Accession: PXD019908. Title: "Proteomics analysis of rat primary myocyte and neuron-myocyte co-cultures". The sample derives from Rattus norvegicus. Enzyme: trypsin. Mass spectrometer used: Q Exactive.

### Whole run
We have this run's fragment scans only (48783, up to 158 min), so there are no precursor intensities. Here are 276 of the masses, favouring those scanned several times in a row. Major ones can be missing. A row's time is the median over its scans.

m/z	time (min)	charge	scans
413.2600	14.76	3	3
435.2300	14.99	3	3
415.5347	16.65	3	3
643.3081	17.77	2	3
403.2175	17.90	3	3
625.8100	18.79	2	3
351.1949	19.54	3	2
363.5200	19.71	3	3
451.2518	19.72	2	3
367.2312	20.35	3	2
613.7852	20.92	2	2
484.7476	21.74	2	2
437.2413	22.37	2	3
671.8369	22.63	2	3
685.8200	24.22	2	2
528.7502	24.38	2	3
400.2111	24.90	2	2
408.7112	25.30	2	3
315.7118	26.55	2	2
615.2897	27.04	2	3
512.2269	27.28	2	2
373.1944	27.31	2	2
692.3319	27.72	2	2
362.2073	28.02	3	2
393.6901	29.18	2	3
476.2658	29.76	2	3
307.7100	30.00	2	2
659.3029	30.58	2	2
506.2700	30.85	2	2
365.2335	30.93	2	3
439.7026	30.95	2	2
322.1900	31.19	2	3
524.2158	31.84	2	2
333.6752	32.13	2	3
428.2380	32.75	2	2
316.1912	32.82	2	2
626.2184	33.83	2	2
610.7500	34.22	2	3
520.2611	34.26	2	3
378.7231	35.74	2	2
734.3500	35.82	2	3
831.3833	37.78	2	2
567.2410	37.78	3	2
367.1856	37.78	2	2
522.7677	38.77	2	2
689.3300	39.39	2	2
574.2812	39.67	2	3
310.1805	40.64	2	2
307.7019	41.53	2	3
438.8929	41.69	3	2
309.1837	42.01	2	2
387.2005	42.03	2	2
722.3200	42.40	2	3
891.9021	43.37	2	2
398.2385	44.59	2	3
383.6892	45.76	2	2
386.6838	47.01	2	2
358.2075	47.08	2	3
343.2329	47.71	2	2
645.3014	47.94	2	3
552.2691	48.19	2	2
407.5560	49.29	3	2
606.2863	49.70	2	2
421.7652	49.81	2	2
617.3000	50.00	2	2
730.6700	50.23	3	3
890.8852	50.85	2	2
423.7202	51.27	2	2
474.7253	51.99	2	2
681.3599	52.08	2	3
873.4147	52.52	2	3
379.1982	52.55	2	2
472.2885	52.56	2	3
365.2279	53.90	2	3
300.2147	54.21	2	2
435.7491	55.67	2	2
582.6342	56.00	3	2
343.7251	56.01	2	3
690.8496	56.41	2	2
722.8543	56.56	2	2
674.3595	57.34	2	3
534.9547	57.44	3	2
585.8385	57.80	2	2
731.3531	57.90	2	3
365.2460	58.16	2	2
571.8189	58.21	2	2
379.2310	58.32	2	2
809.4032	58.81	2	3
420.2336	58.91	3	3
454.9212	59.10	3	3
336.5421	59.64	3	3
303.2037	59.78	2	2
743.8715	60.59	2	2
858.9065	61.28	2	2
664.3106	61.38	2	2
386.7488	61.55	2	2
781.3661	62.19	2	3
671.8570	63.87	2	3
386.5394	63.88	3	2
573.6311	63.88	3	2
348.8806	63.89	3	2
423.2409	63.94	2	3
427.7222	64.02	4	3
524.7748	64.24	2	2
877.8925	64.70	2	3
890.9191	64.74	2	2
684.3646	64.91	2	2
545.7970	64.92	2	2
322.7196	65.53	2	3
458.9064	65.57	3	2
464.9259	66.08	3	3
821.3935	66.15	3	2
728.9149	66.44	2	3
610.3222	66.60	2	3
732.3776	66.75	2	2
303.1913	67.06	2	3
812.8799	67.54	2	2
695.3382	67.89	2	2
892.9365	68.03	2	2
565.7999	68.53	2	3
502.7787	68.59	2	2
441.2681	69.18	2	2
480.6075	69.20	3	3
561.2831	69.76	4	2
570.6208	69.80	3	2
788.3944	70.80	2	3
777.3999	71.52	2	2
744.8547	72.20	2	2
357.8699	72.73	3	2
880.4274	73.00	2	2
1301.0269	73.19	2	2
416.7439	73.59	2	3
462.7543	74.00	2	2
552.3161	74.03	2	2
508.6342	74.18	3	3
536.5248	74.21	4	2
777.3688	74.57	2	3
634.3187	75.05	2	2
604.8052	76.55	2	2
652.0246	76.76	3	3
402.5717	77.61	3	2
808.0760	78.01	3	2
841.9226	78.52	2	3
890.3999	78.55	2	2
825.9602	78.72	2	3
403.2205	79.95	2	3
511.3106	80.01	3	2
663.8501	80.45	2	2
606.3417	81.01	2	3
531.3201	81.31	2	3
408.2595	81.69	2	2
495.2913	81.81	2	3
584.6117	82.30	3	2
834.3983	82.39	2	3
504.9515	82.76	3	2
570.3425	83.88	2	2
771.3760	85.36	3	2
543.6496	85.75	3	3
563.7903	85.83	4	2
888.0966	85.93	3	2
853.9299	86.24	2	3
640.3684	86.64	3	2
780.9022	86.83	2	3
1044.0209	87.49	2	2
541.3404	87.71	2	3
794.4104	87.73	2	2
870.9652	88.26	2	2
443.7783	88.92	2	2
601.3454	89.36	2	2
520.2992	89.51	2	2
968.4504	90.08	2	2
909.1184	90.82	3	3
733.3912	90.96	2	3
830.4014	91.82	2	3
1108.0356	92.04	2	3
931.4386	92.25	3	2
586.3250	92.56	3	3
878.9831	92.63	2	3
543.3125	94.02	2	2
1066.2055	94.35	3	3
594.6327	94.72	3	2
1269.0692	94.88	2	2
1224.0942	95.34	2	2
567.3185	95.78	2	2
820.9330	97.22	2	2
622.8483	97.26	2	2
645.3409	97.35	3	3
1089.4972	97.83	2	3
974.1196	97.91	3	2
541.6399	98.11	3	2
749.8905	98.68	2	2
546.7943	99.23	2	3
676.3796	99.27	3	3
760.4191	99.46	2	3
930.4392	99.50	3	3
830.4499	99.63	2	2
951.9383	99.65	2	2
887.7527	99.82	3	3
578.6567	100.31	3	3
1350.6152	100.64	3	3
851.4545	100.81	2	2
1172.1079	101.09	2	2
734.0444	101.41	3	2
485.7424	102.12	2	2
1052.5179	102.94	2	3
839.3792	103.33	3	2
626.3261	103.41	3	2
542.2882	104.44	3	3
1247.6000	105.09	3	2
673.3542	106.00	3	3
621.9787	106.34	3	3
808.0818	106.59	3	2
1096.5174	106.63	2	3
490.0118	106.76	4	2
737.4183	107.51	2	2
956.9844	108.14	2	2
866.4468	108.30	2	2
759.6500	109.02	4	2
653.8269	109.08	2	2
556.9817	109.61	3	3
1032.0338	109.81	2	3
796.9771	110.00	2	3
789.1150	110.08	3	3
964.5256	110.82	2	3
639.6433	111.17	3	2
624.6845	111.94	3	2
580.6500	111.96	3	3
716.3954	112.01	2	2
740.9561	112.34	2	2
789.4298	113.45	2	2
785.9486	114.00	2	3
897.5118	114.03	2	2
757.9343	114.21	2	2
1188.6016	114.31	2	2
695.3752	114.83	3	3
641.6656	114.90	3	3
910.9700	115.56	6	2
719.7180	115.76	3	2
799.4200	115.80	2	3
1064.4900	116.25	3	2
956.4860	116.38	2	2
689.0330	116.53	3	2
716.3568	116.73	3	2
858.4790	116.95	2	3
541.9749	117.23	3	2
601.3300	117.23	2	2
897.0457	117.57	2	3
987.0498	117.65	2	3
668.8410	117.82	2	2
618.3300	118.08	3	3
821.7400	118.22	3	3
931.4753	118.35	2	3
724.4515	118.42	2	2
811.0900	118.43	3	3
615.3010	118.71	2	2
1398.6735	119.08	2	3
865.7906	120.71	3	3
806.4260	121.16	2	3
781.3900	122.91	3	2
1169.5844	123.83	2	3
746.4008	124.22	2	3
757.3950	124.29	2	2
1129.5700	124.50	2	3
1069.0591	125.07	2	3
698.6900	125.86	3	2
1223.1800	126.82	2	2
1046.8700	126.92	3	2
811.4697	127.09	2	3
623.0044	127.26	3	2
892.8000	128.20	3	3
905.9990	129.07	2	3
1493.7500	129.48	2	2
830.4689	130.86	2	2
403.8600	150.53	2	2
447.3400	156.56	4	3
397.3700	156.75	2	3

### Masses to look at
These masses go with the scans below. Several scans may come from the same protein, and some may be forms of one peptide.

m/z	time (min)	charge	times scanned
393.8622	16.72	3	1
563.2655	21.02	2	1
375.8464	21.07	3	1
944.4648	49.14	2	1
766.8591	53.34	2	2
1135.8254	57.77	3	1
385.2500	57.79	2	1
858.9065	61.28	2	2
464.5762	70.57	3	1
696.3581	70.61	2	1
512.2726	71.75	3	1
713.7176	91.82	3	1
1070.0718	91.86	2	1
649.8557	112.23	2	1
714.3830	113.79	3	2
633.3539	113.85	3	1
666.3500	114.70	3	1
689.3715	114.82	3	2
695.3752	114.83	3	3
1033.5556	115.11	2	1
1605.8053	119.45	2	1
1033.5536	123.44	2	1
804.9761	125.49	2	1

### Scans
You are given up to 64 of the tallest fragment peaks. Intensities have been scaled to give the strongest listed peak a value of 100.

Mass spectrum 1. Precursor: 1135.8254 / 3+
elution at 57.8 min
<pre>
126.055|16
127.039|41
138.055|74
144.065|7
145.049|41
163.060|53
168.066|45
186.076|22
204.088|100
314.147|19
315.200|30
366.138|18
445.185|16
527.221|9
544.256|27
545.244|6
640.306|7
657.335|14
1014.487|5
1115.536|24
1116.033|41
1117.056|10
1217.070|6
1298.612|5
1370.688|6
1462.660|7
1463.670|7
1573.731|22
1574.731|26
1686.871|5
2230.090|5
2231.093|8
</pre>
Interpretation: ANQMVIPHN[+1378.4757]TTFQTEPAK (90%)
Protein: Integrin alpha-1 (Itga1, P18614)
Fragment ions: 315.200 is y3 | 1370.688 is y12 | 314.147 is b3 | 445.185 is b4 | 544.256 is b5 | 657.335 is b6 | 527.221 is b5-NH3 | 640.306 is b6-NH3 | 138.055 is HexNAc fragment | 144.065 is HexNAc fragment | 168.066 is HexNAc-2H2O | 186.076 is HexNAc-H2O | 204.088 is HexNAc | 366.138 is HexHexNAc | 1115.536 is Y1^2+ | 1217.070 is Y2^2+ | 2230.090 is Y1 | 1116.033 is Y1^2+ 13C | 2231.093 is Y1 13C

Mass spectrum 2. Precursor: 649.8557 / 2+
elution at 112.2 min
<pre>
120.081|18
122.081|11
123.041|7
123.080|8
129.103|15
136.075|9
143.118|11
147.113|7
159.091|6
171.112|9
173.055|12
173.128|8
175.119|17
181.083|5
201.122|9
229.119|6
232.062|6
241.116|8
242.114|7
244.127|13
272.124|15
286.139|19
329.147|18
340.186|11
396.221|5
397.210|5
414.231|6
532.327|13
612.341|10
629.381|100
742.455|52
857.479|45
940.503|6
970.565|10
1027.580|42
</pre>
Interpretation: DGVGLDLPPLFR (99%)
Protein: Schlafen family member 5 (Slfn5, A0A096MK60)
Fragment ions: 175.119 is y1 | 532.327 is y4 | 629.381 is y5 | 742.455 is y6 | 857.479 is y7 | 970.565 is y8 | 1027.580 is y9 | 173.055 is b2 | 272.124 is b3 | 329.147 is b4 | 612.341 is y5-NH3 | 244.127 is a3 | 143.118 is internal-GL-CO | 171.112 is internal-GL | 201.122 is internal-LD-CO | 229.119 is internal-LD | 286.139 is internal-GLD | 120.081 is immonium F

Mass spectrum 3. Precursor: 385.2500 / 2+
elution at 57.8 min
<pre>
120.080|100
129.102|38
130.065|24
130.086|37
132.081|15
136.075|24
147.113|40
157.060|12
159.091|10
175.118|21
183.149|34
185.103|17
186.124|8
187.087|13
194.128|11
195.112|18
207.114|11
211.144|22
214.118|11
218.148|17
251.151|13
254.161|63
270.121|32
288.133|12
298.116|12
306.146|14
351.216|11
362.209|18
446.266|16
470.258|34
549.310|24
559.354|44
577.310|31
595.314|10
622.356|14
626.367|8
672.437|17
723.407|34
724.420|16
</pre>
Interpretation: PLISALR (75%); else other (25%)
Protein: Chimaerin (Chn1, A0A140TAJ1), if the peptide is right
Fragment ions: 175.118 is y1 | 446.266 is y4 | 559.354 is y5 | 672.437 is y6 | 211.144 is b2 | 183.149 is a2

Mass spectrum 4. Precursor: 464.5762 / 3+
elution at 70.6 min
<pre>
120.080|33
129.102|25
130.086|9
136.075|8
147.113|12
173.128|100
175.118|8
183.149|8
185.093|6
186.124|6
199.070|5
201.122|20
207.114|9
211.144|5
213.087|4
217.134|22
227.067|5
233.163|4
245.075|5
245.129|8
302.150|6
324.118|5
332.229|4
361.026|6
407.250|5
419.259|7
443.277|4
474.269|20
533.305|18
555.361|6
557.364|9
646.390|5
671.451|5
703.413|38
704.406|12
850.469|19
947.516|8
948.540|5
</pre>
Interpretation: SLEDPFGINSGKK (99%)
Protein: Integrin alpha-1 (Itga1, P18614)
Fragment ions: 147.113 is y1 | 332.229 is y3 | 419.259 is y4 | 533.305 is y5 | 646.390 is y6 | 703.413 is y7 | 850.469 is y8 | 947.516 is y9 | 474.269 is y9^2+ | 201.122 is b2 | 129.102 is y1-H2O | 130.086 is y1-NH3 | 173.128 is a2 | 185.093 is internal-DP-CO | 186.124 is internal-GK | 213.087 is internal-DP | 217.134 is internal-PF-CO | 227.067 is internal-ED-H2O | 245.075 is internal-ED | 245.129 is internal-PF | 302.150 is internal-PFG | 120.080 is immonium F

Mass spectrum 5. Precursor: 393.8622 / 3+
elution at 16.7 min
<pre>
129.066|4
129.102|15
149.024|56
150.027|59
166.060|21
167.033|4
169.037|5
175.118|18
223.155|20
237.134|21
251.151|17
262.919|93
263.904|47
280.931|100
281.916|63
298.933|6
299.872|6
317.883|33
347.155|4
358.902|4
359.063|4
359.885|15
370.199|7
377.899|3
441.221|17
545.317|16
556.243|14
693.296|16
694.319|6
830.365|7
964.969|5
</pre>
Interpretation: VHIHHDHER (90%)
Protein: Zinc transporter ZIP6 (Slc39a6, Q4V887)
Fragment ions: 175.118 is y1 | 441.221 is y3 | 556.243 is y4 | 693.296 is y5 | 347.155 is y5^2+ | 830.365 is y6 | 237.134 is b2

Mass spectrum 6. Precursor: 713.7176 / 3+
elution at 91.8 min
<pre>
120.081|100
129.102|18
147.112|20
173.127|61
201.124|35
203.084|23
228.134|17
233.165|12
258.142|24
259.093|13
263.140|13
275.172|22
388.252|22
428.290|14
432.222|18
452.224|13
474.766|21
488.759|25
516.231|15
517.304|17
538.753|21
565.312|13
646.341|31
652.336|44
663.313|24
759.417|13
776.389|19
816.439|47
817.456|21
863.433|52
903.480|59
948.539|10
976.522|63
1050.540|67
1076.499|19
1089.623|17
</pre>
Interpretation: TVVQHSPNLIFSGIEEIQK (99%)
Protein: Integrin alpha-1 (Itga1, P18614)
Fragment ions: 147.112 is y1 | 275.172 is y2 | 388.252 is y3 | 517.304 is y4 | 646.341 is y5 | 759.417 is y6 | 816.439 is y7 | 903.480 is y8 | 1050.540 is y9 | 201.124 is b2 | 565.312 is b5 | 652.336 is b6 | 863.433 is b8 | 432.222 is b8^2+ | 976.522 is b9 | 488.759 is b9^2+ | 1089.623 is b10 | 129.102 is y1-H2O | 258.142 is y2-NH3 | 173.127 is a2 | 228.134 is internal-VQ | 259.093 is internal-EE | 452.224 is internal-VQHS | 120.081 is immonium F

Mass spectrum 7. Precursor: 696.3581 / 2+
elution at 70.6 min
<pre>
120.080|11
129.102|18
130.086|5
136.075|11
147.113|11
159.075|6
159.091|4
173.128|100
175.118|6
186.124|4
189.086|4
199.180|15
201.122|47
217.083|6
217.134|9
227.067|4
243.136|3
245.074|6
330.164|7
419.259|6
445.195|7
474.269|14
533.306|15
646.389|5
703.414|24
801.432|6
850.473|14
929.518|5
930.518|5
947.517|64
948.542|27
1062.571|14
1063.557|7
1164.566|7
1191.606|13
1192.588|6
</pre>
The same neutral mass as scan 4, in a different charge state and at about the same time. The peaks in common include that scan's y1, y4, y5, y6, y7, y8, y9 and y9^2+.
Interpretation: SLEDPFGINSGKK (99%)
Protein: Integrin alpha-1 (Itga1, P18614)
Fragment ions: 147.113 is y1 | 419.259 is y4 | 533.306 is y5 | 646.389 is y6 | 703.414 is y7 | 850.473 is y8 | 947.517 is y9 | 474.269 is y9^2+ | 1062.571 is y10 | 1191.606 is y11 | 201.122 is b2 | 330.164 is b3 | 445.195 is b4 | 129.102 is y1-H2O | 130.086 is y1-NH3 | 929.518 is y9-H2O | 930.518 is y9-NH3 | 173.128 is a2 | 186.124 is internal-GK | 243.136 is internal-LE | 120.080 is immonium F

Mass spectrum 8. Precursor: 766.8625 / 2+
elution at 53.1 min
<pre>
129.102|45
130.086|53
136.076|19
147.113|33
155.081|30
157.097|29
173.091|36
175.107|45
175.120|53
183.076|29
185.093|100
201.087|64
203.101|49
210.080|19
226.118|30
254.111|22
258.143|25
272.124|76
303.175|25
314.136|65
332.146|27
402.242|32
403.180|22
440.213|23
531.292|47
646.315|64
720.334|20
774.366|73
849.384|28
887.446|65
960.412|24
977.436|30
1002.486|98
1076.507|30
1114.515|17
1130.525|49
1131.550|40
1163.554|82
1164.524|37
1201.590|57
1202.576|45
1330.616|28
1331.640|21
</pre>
Interpretation: TTEAQDLQDEVQR (99%)
Protein: Epidermal growth factor receptor pathway substrate 15 (Eps15, A0A8I5YC99)
Fragment ions: 175.120 is y1 | 303.175 is y2 | 402.242 is y3 | 531.292 is y4 | 646.315 is y5 | 774.366 is y6 | 887.446 is y7 | 1002.486 is y8 | 1130.525 is y9 | 1201.590 is y10 | 1330.616 is y11 | 203.101 is b2 | 332.146 is b3 | 403.180 is b4 | 185.093 is b2-H2O | 314.136 is b3-H2O | 175.107 is a2 | 173.091 is internal-EA-CO | 183.076 is internal-EA-H2O | 201.087 is internal-EA

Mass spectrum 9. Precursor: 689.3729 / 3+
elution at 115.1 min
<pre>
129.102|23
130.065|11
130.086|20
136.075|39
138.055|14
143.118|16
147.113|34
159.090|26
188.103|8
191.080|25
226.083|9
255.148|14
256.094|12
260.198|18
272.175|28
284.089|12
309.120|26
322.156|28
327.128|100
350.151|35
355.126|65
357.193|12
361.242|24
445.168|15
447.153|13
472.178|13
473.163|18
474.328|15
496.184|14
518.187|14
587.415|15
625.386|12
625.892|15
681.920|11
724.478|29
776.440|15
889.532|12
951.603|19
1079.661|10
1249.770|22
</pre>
Interpretation: AD[-18.0106]GEYWLGLQNLHLLTLK (85%); else other (15%)
Protein: Microfibril associated protein 4 (Mfap4, G3V6A9)
Fragment ions: 147.113 is y1 | 260.198 is y2 | 361.242 is y3 | 474.328 is y4 | 587.415 is y5 | 724.478 is y6 | 951.603 is y8 | 1079.661 is y9 | 1249.770 is y11 | 625.386 is y11^2+ | 681.920 is y12^2+ | 226.083 is b3 | 355.126 is b4 | 518.187 is b5 | 129.102 is y1-H2O | 130.086 is y1-NH3 | 327.128 is a4 | 284.089 is internal-D[-18.0106]GE | 322.156 is internal-YW-CO | 350.151 is internal-YW | 357.193 is internal-WLG | 447.153 is internal-D[-18.0106]GEY | 136.075 is immonium Y | 159.090 is immonium W | 625.892 is y11^2+ 13C

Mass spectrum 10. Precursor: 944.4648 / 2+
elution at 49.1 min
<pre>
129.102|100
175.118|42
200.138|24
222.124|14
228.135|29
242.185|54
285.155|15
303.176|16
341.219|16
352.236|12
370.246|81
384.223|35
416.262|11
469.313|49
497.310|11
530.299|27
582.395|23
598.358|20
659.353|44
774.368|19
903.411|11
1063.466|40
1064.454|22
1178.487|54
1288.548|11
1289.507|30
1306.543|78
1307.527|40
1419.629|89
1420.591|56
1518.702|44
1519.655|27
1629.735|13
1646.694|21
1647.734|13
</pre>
Interpretation: LKQVIQDC[+57.0215]EDENIQR (99%)
Protein: Integrin alpha-1 (Itga1, P18614)
Fragment ions: 175.118 is y1 | 303.176 is y2 | 416.262 is y3 | 530.299 is y4 | 659.353 is y5 | 774.368 is y6 | 903.411 is y7 | 1063.466 is y8 | 1178.487 is y9 | 1306.543 is y10 | 1419.629 is y11 | 1518.702 is y12 | 242.185 is b2 | 370.246 is b3 | 469.313 is b4 | 582.395 is b5 | 1289.507 is y10-NH3 | 1629.735 is y13-NH3 | 352.236 is b3-H2O | 200.138 is internal-QV-CO | 228.135 is internal-QV | 341.219 is internal-QVI

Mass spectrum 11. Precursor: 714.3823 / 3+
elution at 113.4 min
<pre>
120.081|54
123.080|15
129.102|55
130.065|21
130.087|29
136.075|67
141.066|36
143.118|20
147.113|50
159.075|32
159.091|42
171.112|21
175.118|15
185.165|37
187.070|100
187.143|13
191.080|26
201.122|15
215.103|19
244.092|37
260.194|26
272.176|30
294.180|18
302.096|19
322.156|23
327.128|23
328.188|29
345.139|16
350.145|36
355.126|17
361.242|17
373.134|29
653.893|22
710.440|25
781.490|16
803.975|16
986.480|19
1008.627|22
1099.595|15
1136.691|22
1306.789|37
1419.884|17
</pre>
Against scan 9, this peptide measures about 75.03 Da heavier. Shared peaks include scan 9's y1, y2 and y3.
Interpretation: ADGEYWLGLQNLH[+57.0215]LLTLK (70%); else other (30%)
Protein: Microfibril associated protein 4 (Mfap4, G3V6A9), if the peptide is right
Fragment ions: 147.113 is y1 | 260.194 is y2 | 361.242 is y3 | 781.490 is y6 | 1008.627 is y8 | 1136.691 is y9 | 1306.789 is y11 | 653.893 is y11^2+ | 1419.884 is y12 | 710.440 is y12^2+ | 187.070 is b2 | 244.092 is b3 | 373.134 is b4 | 129.102 is y1-H2O | 130.087 is y1-NH3 | 355.126 is b4-H2O | 159.075 is a2 | 345.139 is a4 | 143.118 is internal-LG-CO | 171.112 is internal-LG | 302.096 is internal-DGE | 136.075 is immonium Y | 159.091 is immonium W

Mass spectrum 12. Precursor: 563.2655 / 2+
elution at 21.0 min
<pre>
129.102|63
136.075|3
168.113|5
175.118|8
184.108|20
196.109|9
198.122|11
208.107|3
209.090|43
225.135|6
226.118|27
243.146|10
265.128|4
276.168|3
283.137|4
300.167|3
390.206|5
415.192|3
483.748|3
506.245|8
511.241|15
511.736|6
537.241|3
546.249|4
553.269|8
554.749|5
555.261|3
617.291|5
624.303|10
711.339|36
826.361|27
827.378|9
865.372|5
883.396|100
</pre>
Interpretation: NKGDSAYNTR (99%)
Protein: Integrin alpha-1 (Itga1, P18614)
Fragment ions: 175.118 is y1 | 276.168 is y2 | 390.206 is y3 | 553.269 is y4 | 624.303 is y5 | 711.339 is y6 | 826.361 is y7 | 883.396 is y8 | 506.245 is y9^2+ | 243.146 is b2 | 300.167 is b3 | 415.192 is b4 | 865.372 is y8-H2O | 225.135 is b2-H2O | 226.118 is b2-NH3 | 283.137 is b3-NH3 | 555.261 is b6-H2O | 554.749 is p-NH3^2+ | 136.075 is immonium Y

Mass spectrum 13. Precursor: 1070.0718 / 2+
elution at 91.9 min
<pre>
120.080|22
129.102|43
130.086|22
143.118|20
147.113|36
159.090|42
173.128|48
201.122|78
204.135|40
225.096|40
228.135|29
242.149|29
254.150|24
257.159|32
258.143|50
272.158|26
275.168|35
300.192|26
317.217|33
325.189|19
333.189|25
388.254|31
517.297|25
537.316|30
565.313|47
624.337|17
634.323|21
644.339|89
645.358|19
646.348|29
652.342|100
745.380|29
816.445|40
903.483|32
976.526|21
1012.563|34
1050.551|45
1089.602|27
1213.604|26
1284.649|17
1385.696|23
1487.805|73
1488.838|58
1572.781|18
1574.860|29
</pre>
Same neutral mass as scan 6, at another charge and at about the same time. Recurring here: that scan's y1, y2, y3, y4, y5, y7, y8 and y9.
Interpretation: TVVQHSPNLIFSGIEEIQK (99%)
Protein: Integrin alpha-1 (Itga1, P18614)
Fragment ions: 147.113 is y1 | 275.168 is y2 | 388.254 is y3 | 517.297 is y4 | 646.348 is y5 | 816.445 is y7 | 903.483 is y8 | 1050.551 is y9 | 1487.805 is y13 | 1574.860 is y14 | 201.122 is b2 | 300.192 is b3 | 565.313 is b5 | 652.342 is b6 | 976.526 is b9 | 1089.602 is b10 | 129.102 is y1-H2O | 130.086 is y1-NH3 | 257.159 is y2-H2O | 258.143 is y2-NH3 | 634.323 is b6-H2O | 173.128 is a2 | 537.316 is a5 | 225.096 is internal-HS | 228.135 is internal-VQ | 242.149 is internal-IQ | 325.189 is internal-PNL | 120.080 is immonium F

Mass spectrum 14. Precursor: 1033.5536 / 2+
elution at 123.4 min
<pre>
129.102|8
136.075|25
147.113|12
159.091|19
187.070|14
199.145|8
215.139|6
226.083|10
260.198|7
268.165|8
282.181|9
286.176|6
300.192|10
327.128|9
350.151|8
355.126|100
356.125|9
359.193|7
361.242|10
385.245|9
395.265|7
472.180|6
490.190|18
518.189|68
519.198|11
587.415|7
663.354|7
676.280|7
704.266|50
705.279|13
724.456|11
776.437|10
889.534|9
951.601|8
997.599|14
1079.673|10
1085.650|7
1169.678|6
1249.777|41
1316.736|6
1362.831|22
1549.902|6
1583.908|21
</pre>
The same neutral mass as scan 9, at another charge, but 8 min later. Shared peaks include scan 9's b5, y1, y2, y3, y5, y8, y9 and y11.
Interpretation: AD[-18.0106]GEYWLGLQNLHLLTLK (70%); else ADGE[-18.0106]YWLGLQNLHLLTLK (15%)
Localization is not certain.
Protein: Microfibril associated protein 4 (Mfap4, G3V6A9)
Fragment ions (top candidate): 147.113 is y1 | 260.198 is y2 | 361.242 is y3 | 587.415 is y5 | 951.601 is y8 | 1079.673 is y9 | 1249.777 is y11 | 1362.831 is y12 | 226.083 is b3 | 355.126 is b4 | 518.189 is b5 | 704.266 is b6 | 129.102 is y1-H2O | 327.128 is a4 | 187.070 is internal-GE | 215.139 is internal-LT | 350.151 is internal-YW | 136.075 is immonium Y | 159.091 is immonium W

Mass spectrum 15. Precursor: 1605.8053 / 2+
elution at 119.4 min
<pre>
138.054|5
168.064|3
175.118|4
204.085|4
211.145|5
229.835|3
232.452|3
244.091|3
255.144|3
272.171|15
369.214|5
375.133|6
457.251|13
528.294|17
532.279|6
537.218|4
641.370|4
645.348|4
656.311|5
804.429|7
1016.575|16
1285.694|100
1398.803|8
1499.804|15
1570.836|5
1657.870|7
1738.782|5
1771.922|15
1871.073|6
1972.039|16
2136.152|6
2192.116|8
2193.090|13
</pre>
Interpretation: MNEPLASYLGYTVNSATIPGDVLYIAGQPR (99%)
Protein: Integrin alpha-1 (Itga1, P18614)
Fragment ions: 175.118 is y1 | 272.171 is y2 | 457.251 is y4 | 528.294 is y5 | 641.370 is y6 | 804.429 is y7 | 1016.575 is y9 | 1285.694 is y12 | 1499.804 is y14 | 1570.836 is y15 | 1657.870 is y16 | 1771.922 is y17 | 1972.039 is y19 | 2192.116 is y21 | 375.133 is b3 | 656.311 is b6 | 255.144 is y2-NH3 | 211.145 is internal-PL | 244.091 is internal-NE | 369.214 is internal-PLAS

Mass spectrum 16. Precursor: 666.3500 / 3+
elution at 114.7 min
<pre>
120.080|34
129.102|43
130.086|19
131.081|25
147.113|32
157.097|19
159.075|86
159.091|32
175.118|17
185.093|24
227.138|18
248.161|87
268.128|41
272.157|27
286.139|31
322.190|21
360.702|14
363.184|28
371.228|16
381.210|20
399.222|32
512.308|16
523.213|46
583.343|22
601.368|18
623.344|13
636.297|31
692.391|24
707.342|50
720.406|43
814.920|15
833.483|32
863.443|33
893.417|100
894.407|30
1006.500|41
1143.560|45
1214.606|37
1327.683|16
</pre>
Interpretation: TGLPSTLLAHIWALC[+57.0215]DTK (90%)
Protein: Epidermal growth factor receptor pathway substrate 15 (Eps15, A0A8I5YC99)
Fragment ions: 147.113 is y1 | 248.161 is y2 | 363.184 is y3 | 523.213 is y4 | 636.297 is y5 | 707.342 is y6 | 893.417 is y7 | 1006.500 is y8 | 1143.560 is y9 | 1214.606 is y10 | 1327.683 is y11 | 814.920 is y14^2+ | 863.443 is y15^2+ | 159.075 is b2 | 272.157 is b3 | 129.102 is y1-H2O | 130.086 is y1-NH3 | 131.081 is a2 | 157.097 is internal-PS-CO | 185.093 is internal-PS | 268.128 is internal-PST-H2O | 286.139 is internal-PST | 399.222 is internal-LPST | 512.308 is internal-PSTLL | 583.343 is internal-PSTLLA | 159.091 is immonium W

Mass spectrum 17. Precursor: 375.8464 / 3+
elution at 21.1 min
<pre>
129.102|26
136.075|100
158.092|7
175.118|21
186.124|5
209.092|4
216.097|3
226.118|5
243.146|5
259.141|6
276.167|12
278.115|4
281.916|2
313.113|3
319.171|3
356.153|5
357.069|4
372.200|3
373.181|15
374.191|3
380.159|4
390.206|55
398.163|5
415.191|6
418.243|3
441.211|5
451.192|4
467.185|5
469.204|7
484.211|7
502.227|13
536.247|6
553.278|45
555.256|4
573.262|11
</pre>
Same neutral mass as scan 12, at another charge and at about the same time. Recurring here: that scan's b2, b4, y1, y2, y3 and y4.
Interpretation: NKGDSAYNTR (98%)
Protein: Integrin alpha-1 (Itga1, P18614)
Fragment ions: 175.118 is y1 | 276.167 is y2 | 390.206 is y3 | 553.278 is y4 | 243.146 is b2 | 415.191 is b4 | 502.227 is b5 | 573.262 is b6 | 158.092 is y1-NH3 | 259.141 is y2-NH3 | 372.200 is y3-H2O | 373.181 is y3-NH3 | 536.247 is y4-NH3 | 226.118 is b2-NH3 | 398.163 is b4-NH3 | 484.211 is b5-H2O | 555.256 is b6-H2O | 186.124 is internal-KG | 216.097 is internal-NT | 278.115 is internal-YN | 136.075 is immonium Y

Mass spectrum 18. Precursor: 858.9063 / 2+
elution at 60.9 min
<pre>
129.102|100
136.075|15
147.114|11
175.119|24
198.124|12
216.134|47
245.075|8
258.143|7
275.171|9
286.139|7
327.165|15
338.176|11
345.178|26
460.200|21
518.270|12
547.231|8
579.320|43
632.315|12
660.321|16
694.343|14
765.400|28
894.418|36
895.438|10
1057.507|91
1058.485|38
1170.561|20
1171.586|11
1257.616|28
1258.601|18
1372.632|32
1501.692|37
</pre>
Interpretation: SKEDSIYEADLQYR (99%)
Protein: Integrin alpha-1 (Itga1, P18614)
Fragment ions: 175.119 is y1 | 338.176 is y2 | 579.320 is y4 | 694.343 is y5 | 765.400 is y6 | 894.418 is y7 | 1057.507 is y8 | 1170.561 is y9 | 1257.616 is y10 | 1372.632 is y11 | 1501.692 is y12 | 216.134 is b2 | 345.178 is b3 | 460.200 is b4 | 547.231 is b5 | 660.321 is b6 | 198.124 is b2-H2O | 327.165 is b3-H2O | 245.075 is internal-ED | 258.143 is internal-KE | 136.075 is immonium Y

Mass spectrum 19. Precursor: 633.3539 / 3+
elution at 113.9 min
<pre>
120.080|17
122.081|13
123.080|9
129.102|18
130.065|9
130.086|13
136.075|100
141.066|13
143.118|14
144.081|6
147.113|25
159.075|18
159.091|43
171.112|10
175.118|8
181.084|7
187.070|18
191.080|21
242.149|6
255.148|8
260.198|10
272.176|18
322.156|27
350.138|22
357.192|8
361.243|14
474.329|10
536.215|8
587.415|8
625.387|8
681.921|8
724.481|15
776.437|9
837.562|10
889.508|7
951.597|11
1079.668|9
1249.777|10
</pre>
Relative to scan 9, the neutral mass is about 168.06 Da lighter. Recurring here: scan 9's y4, y5, y6, y8, y9, y11, y11^2+ and y12^2+. Moved by the same mass: that scan's b4 to 187.070 (b2 here), b5 to 350.138 (b3 here).
Interpretation: GEYWLGLQNLHLLTLK (99%)
Protein: Microfibril associated protein 4 (Mfap4, G3V6A9)
Fragment ions: 147.113 is y1 | 260.198 is y2 | 361.243 is y3 | 474.329 is y4 | 587.415 is y5 | 724.481 is y6 | 837.562 is y7 | 951.597 is y8 | 1079.668 is y9 | 1249.777 is y11 | 625.387 is y11^2+ | 681.921 is y12^2+ | 187.070 is b2 | 350.138 is b3 | 536.215 is b4 | 129.102 is y1-H2O | 130.086 is y1-NH3 | 159.075 is a2 | 143.118 is internal-LG-CO | 171.112 is internal-LG | 242.149 is internal-LQ | 357.192 is internal-WLG | 136.075 is immonium Y | 159.091 is immonium W

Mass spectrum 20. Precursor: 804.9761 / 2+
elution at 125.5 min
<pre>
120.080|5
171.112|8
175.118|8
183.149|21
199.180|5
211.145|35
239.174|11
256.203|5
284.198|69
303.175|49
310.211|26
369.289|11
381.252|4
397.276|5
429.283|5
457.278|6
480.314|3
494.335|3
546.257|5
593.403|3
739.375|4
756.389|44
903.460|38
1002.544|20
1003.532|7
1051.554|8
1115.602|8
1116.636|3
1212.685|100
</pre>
Interpretation: LGIIPLVFPLGADQR (99%)
Protein: Schlafen family member 5 (Slfn5, A0A096MK60)
Fragment ions: 175.118 is y1 | 303.175 is y2 | 546.257 is y5 | 756.389 is y7 | 903.460 is y8 | 1002.544 is y9 | 1115.602 is y10 | 1212.685 is y11 | 171.112 is b2 | 284.198 is b3 | 397.276 is b4 | 494.335 is b5 | 739.375 is y7-NH3 | 256.203 is a3 | 183.149 is internal-IP-CO | 211.145 is internal-IP | 310.211 is internal-PLV | 457.278 is internal-PLVF | 120.080 is immonium F

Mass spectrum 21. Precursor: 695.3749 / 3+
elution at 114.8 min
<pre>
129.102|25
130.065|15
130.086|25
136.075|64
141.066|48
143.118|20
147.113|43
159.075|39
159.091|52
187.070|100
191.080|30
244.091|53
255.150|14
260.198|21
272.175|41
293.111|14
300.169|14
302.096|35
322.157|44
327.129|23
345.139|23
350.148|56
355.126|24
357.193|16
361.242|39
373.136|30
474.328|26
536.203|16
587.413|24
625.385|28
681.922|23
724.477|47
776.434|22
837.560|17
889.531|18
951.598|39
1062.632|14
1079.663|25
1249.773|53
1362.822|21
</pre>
Against scan 9, this peptide measures about 18.01 Da heavier. Recurring here: that scan's y4, y5, y6, y8, y9, y11, y11^2+ and y12^2+. Moved by the same mass: scan 9's b3 to 244.091, b4 to 373.136, b5 to 536.203.
Interpretation: ADGEYWLGLQNLHLLTLK (99%)
Protein: Microfibril associated protein 4 (Mfap4, G3V6A9)
Fragment ions: 147.113 is y1 | 260.198 is y2 | 361.242 is y3 | 474.328 is y4 | 587.413 is y5 | 724.477 is y6 | 837.560 is y7 | 951.598 is y8 | 1079.663 is y9 | 1249.773 is y11 | 625.385 is y11^2+ | 1362.822 is y12 | 681.922 is y12^2+ | 187.070 is b2 | 244.091 is b3 | 373.136 is b4 | 536.203 is b5 | 129.102 is y1-H2O | 130.086 is y1-NH3 | 1062.632 is y9-NH3 | 355.126 is b4-H2O | 159.075 is a2 | 345.139 is a4 | 272.175 is internal-WL-CO | 293.111 is internal-EY | 300.169 is internal-WL | 302.096 is internal-DGE | 322.157 is internal-YW-CO | 350.148 is internal-YW | 357.193 is internal-WLG | 136.075 is immonium Y | 159.091 is immonium W

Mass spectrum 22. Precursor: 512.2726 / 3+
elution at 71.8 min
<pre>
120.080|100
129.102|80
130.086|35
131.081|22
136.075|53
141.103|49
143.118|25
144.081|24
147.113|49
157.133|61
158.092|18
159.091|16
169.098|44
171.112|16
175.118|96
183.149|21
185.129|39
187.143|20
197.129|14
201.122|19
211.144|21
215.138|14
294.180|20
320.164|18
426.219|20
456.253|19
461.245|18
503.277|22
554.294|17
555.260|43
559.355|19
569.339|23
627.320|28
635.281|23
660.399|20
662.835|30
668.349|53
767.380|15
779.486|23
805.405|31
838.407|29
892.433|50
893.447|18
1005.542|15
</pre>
Interpretation: LPAFTLSHLENHR (99%)
Protein: BOS complex subunit NCLN (Ncln, Q5XIA1)
Fragment ions: 175.118 is y1 | 426.219 is y3 | 555.260 is y4 | 668.349 is y5 | 805.405 is y6 | 892.433 is y7 | 627.320 is y10^2+ | 662.835 is y11^2+ | 211.144 is b2 | 158.092 is y1-NH3 | 183.149 is a2 | 120.080 is immonium F

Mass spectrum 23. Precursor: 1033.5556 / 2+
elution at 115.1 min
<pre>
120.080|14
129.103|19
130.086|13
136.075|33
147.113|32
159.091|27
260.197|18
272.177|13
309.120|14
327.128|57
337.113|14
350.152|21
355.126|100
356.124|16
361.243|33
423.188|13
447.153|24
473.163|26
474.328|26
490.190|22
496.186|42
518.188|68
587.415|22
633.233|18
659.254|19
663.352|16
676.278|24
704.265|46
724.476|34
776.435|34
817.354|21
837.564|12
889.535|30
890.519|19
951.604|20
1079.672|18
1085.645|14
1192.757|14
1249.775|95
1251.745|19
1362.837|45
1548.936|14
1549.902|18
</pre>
The same neutral mass as scan 9, at another charge and at about the same time. Shared peaks include that scan's y2, y3, y4, y5, y6, y8, y9 and y11.
Interpretation: AD[-18.0106]GEYWLGLQNLHLLTLK (80%); else ADGE[-18.0106]YWLGLQNLHLLTLK (5%); else other (15%)
Localization is not certain.
Protein: Microfibril associated protein 4 (Mfap4, G3V6A9)
Fragment ions (top candidate): 147.113 is y1 | 260.197 is y2 | 361.243 is y3 | 474.328 is y4 | 587.415 is y5 | 724.476 is y6 | 837.564 is y7 | 951.604 is y8 | 1079.672 is y9 | 1192.757 is y10 | 1249.775 is y11 | 1362.837 is y12 | 1548.936 is y13 | 355.126 is b4 | 518.188 is b5 | 704.265 is b6 | 817.354 is b7 | 129.103 is y1-H2O | 130.086 is y1-NH3 | 337.113 is b4-H2O | 327.128 is a4 | 676.278 is a6 | 350.152 is internal-YW | 447.153 is internal-D[-18.0106]GEY | 136.075 is immonium Y | 159.091 is immonium W

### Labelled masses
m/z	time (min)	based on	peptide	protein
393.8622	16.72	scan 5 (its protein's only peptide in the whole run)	VHIHHDHER	Slc39a6 (rests on one peptide)
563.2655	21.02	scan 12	NKGDSAYNTR	Itga1
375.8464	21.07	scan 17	NKGDSAYNTR	Itga1
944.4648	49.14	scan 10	LKQVIQDC[+57.0215]EDENIQR	Itga1
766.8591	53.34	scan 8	TTEAQDLQDEVQR	Eps15
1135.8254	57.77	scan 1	ANQMVIPHN[+1378.4757]TTFQTEPAK	Itga1
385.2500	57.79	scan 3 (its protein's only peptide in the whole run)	PLISALR (uncertain)	Chn1, if the peptide is right (rests on one peptide)
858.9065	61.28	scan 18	SKEDSIYEADLQYR	Itga1
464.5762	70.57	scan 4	SLEDPFGINSGKK	Itga1
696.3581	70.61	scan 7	SLEDPFGINSGKK	Itga1
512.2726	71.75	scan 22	LPAFTLSHLENHR	Ncln
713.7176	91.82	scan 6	TVVQHSPNLIFSGIEEIQK	Itga1
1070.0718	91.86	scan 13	TVVQHSPNLIFSGIEEIQK	Itga1
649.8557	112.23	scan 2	DGVGLDLPPLFR	Slfn5
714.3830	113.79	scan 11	ADGEYWLGLQNLH[+57.0215]LLTLK (uncertain)	Mfap4, if the peptide is right
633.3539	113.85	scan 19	GEYWLGLQNLHLLTLK	Mfap4
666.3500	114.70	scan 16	TGLPSTLLAHIWALC[+57.0215]DTK	Eps15
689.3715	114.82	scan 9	AD[-18.0106]GEYWLGLQNLHLLTLK	Mfap4
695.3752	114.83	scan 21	ADGEYWLGLQNLHLLTLK	Mfap4
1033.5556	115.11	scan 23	AD[-18.0106]GEYWLGLQNLHLLTLK (site uncertain)	Mfap4
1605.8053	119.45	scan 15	MNEPLASYLGYTVNSATIPGDVLYIAGQPR	Itga1
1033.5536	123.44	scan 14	AD[-18.0106]GEYWLGLQNLHLLTLK (site uncertain)	Mfap4
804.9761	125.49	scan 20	LGIIPLVFPLGADQR	Slfn5

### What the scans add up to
- Scans 1, 4, 6, 7, 10, 12, 13, 15, 17 and 18: 7 peptides of Integrin alpha-1 (Itga1, P18614). These scans cover residues 290-304, 410-457, 709-722, 846-874 and 1033-1045 of its 1180 residues.
- Scans 2 and 20: 2 peptides of Schlafen family member 5 (Slfn5, A0A096MK60). These scans cover residues 128-139 and 539-553 of its 940 residues.
- Scans 8 and 16: 2 peptides of Epidermal growth factor receptor pathway substrate 15 (Eps15, A0A8I5YC99). These scans cover residues 291-308 and 403-415 of its 933 residues.
- Scans 9, 14, 19, 21 and 23: 2 peptides of Microfibril associated protein 4 (Mfap4, G3V6A9). These scans cover residues 174-191 of its 323 residues. Scan 11 may belong here too.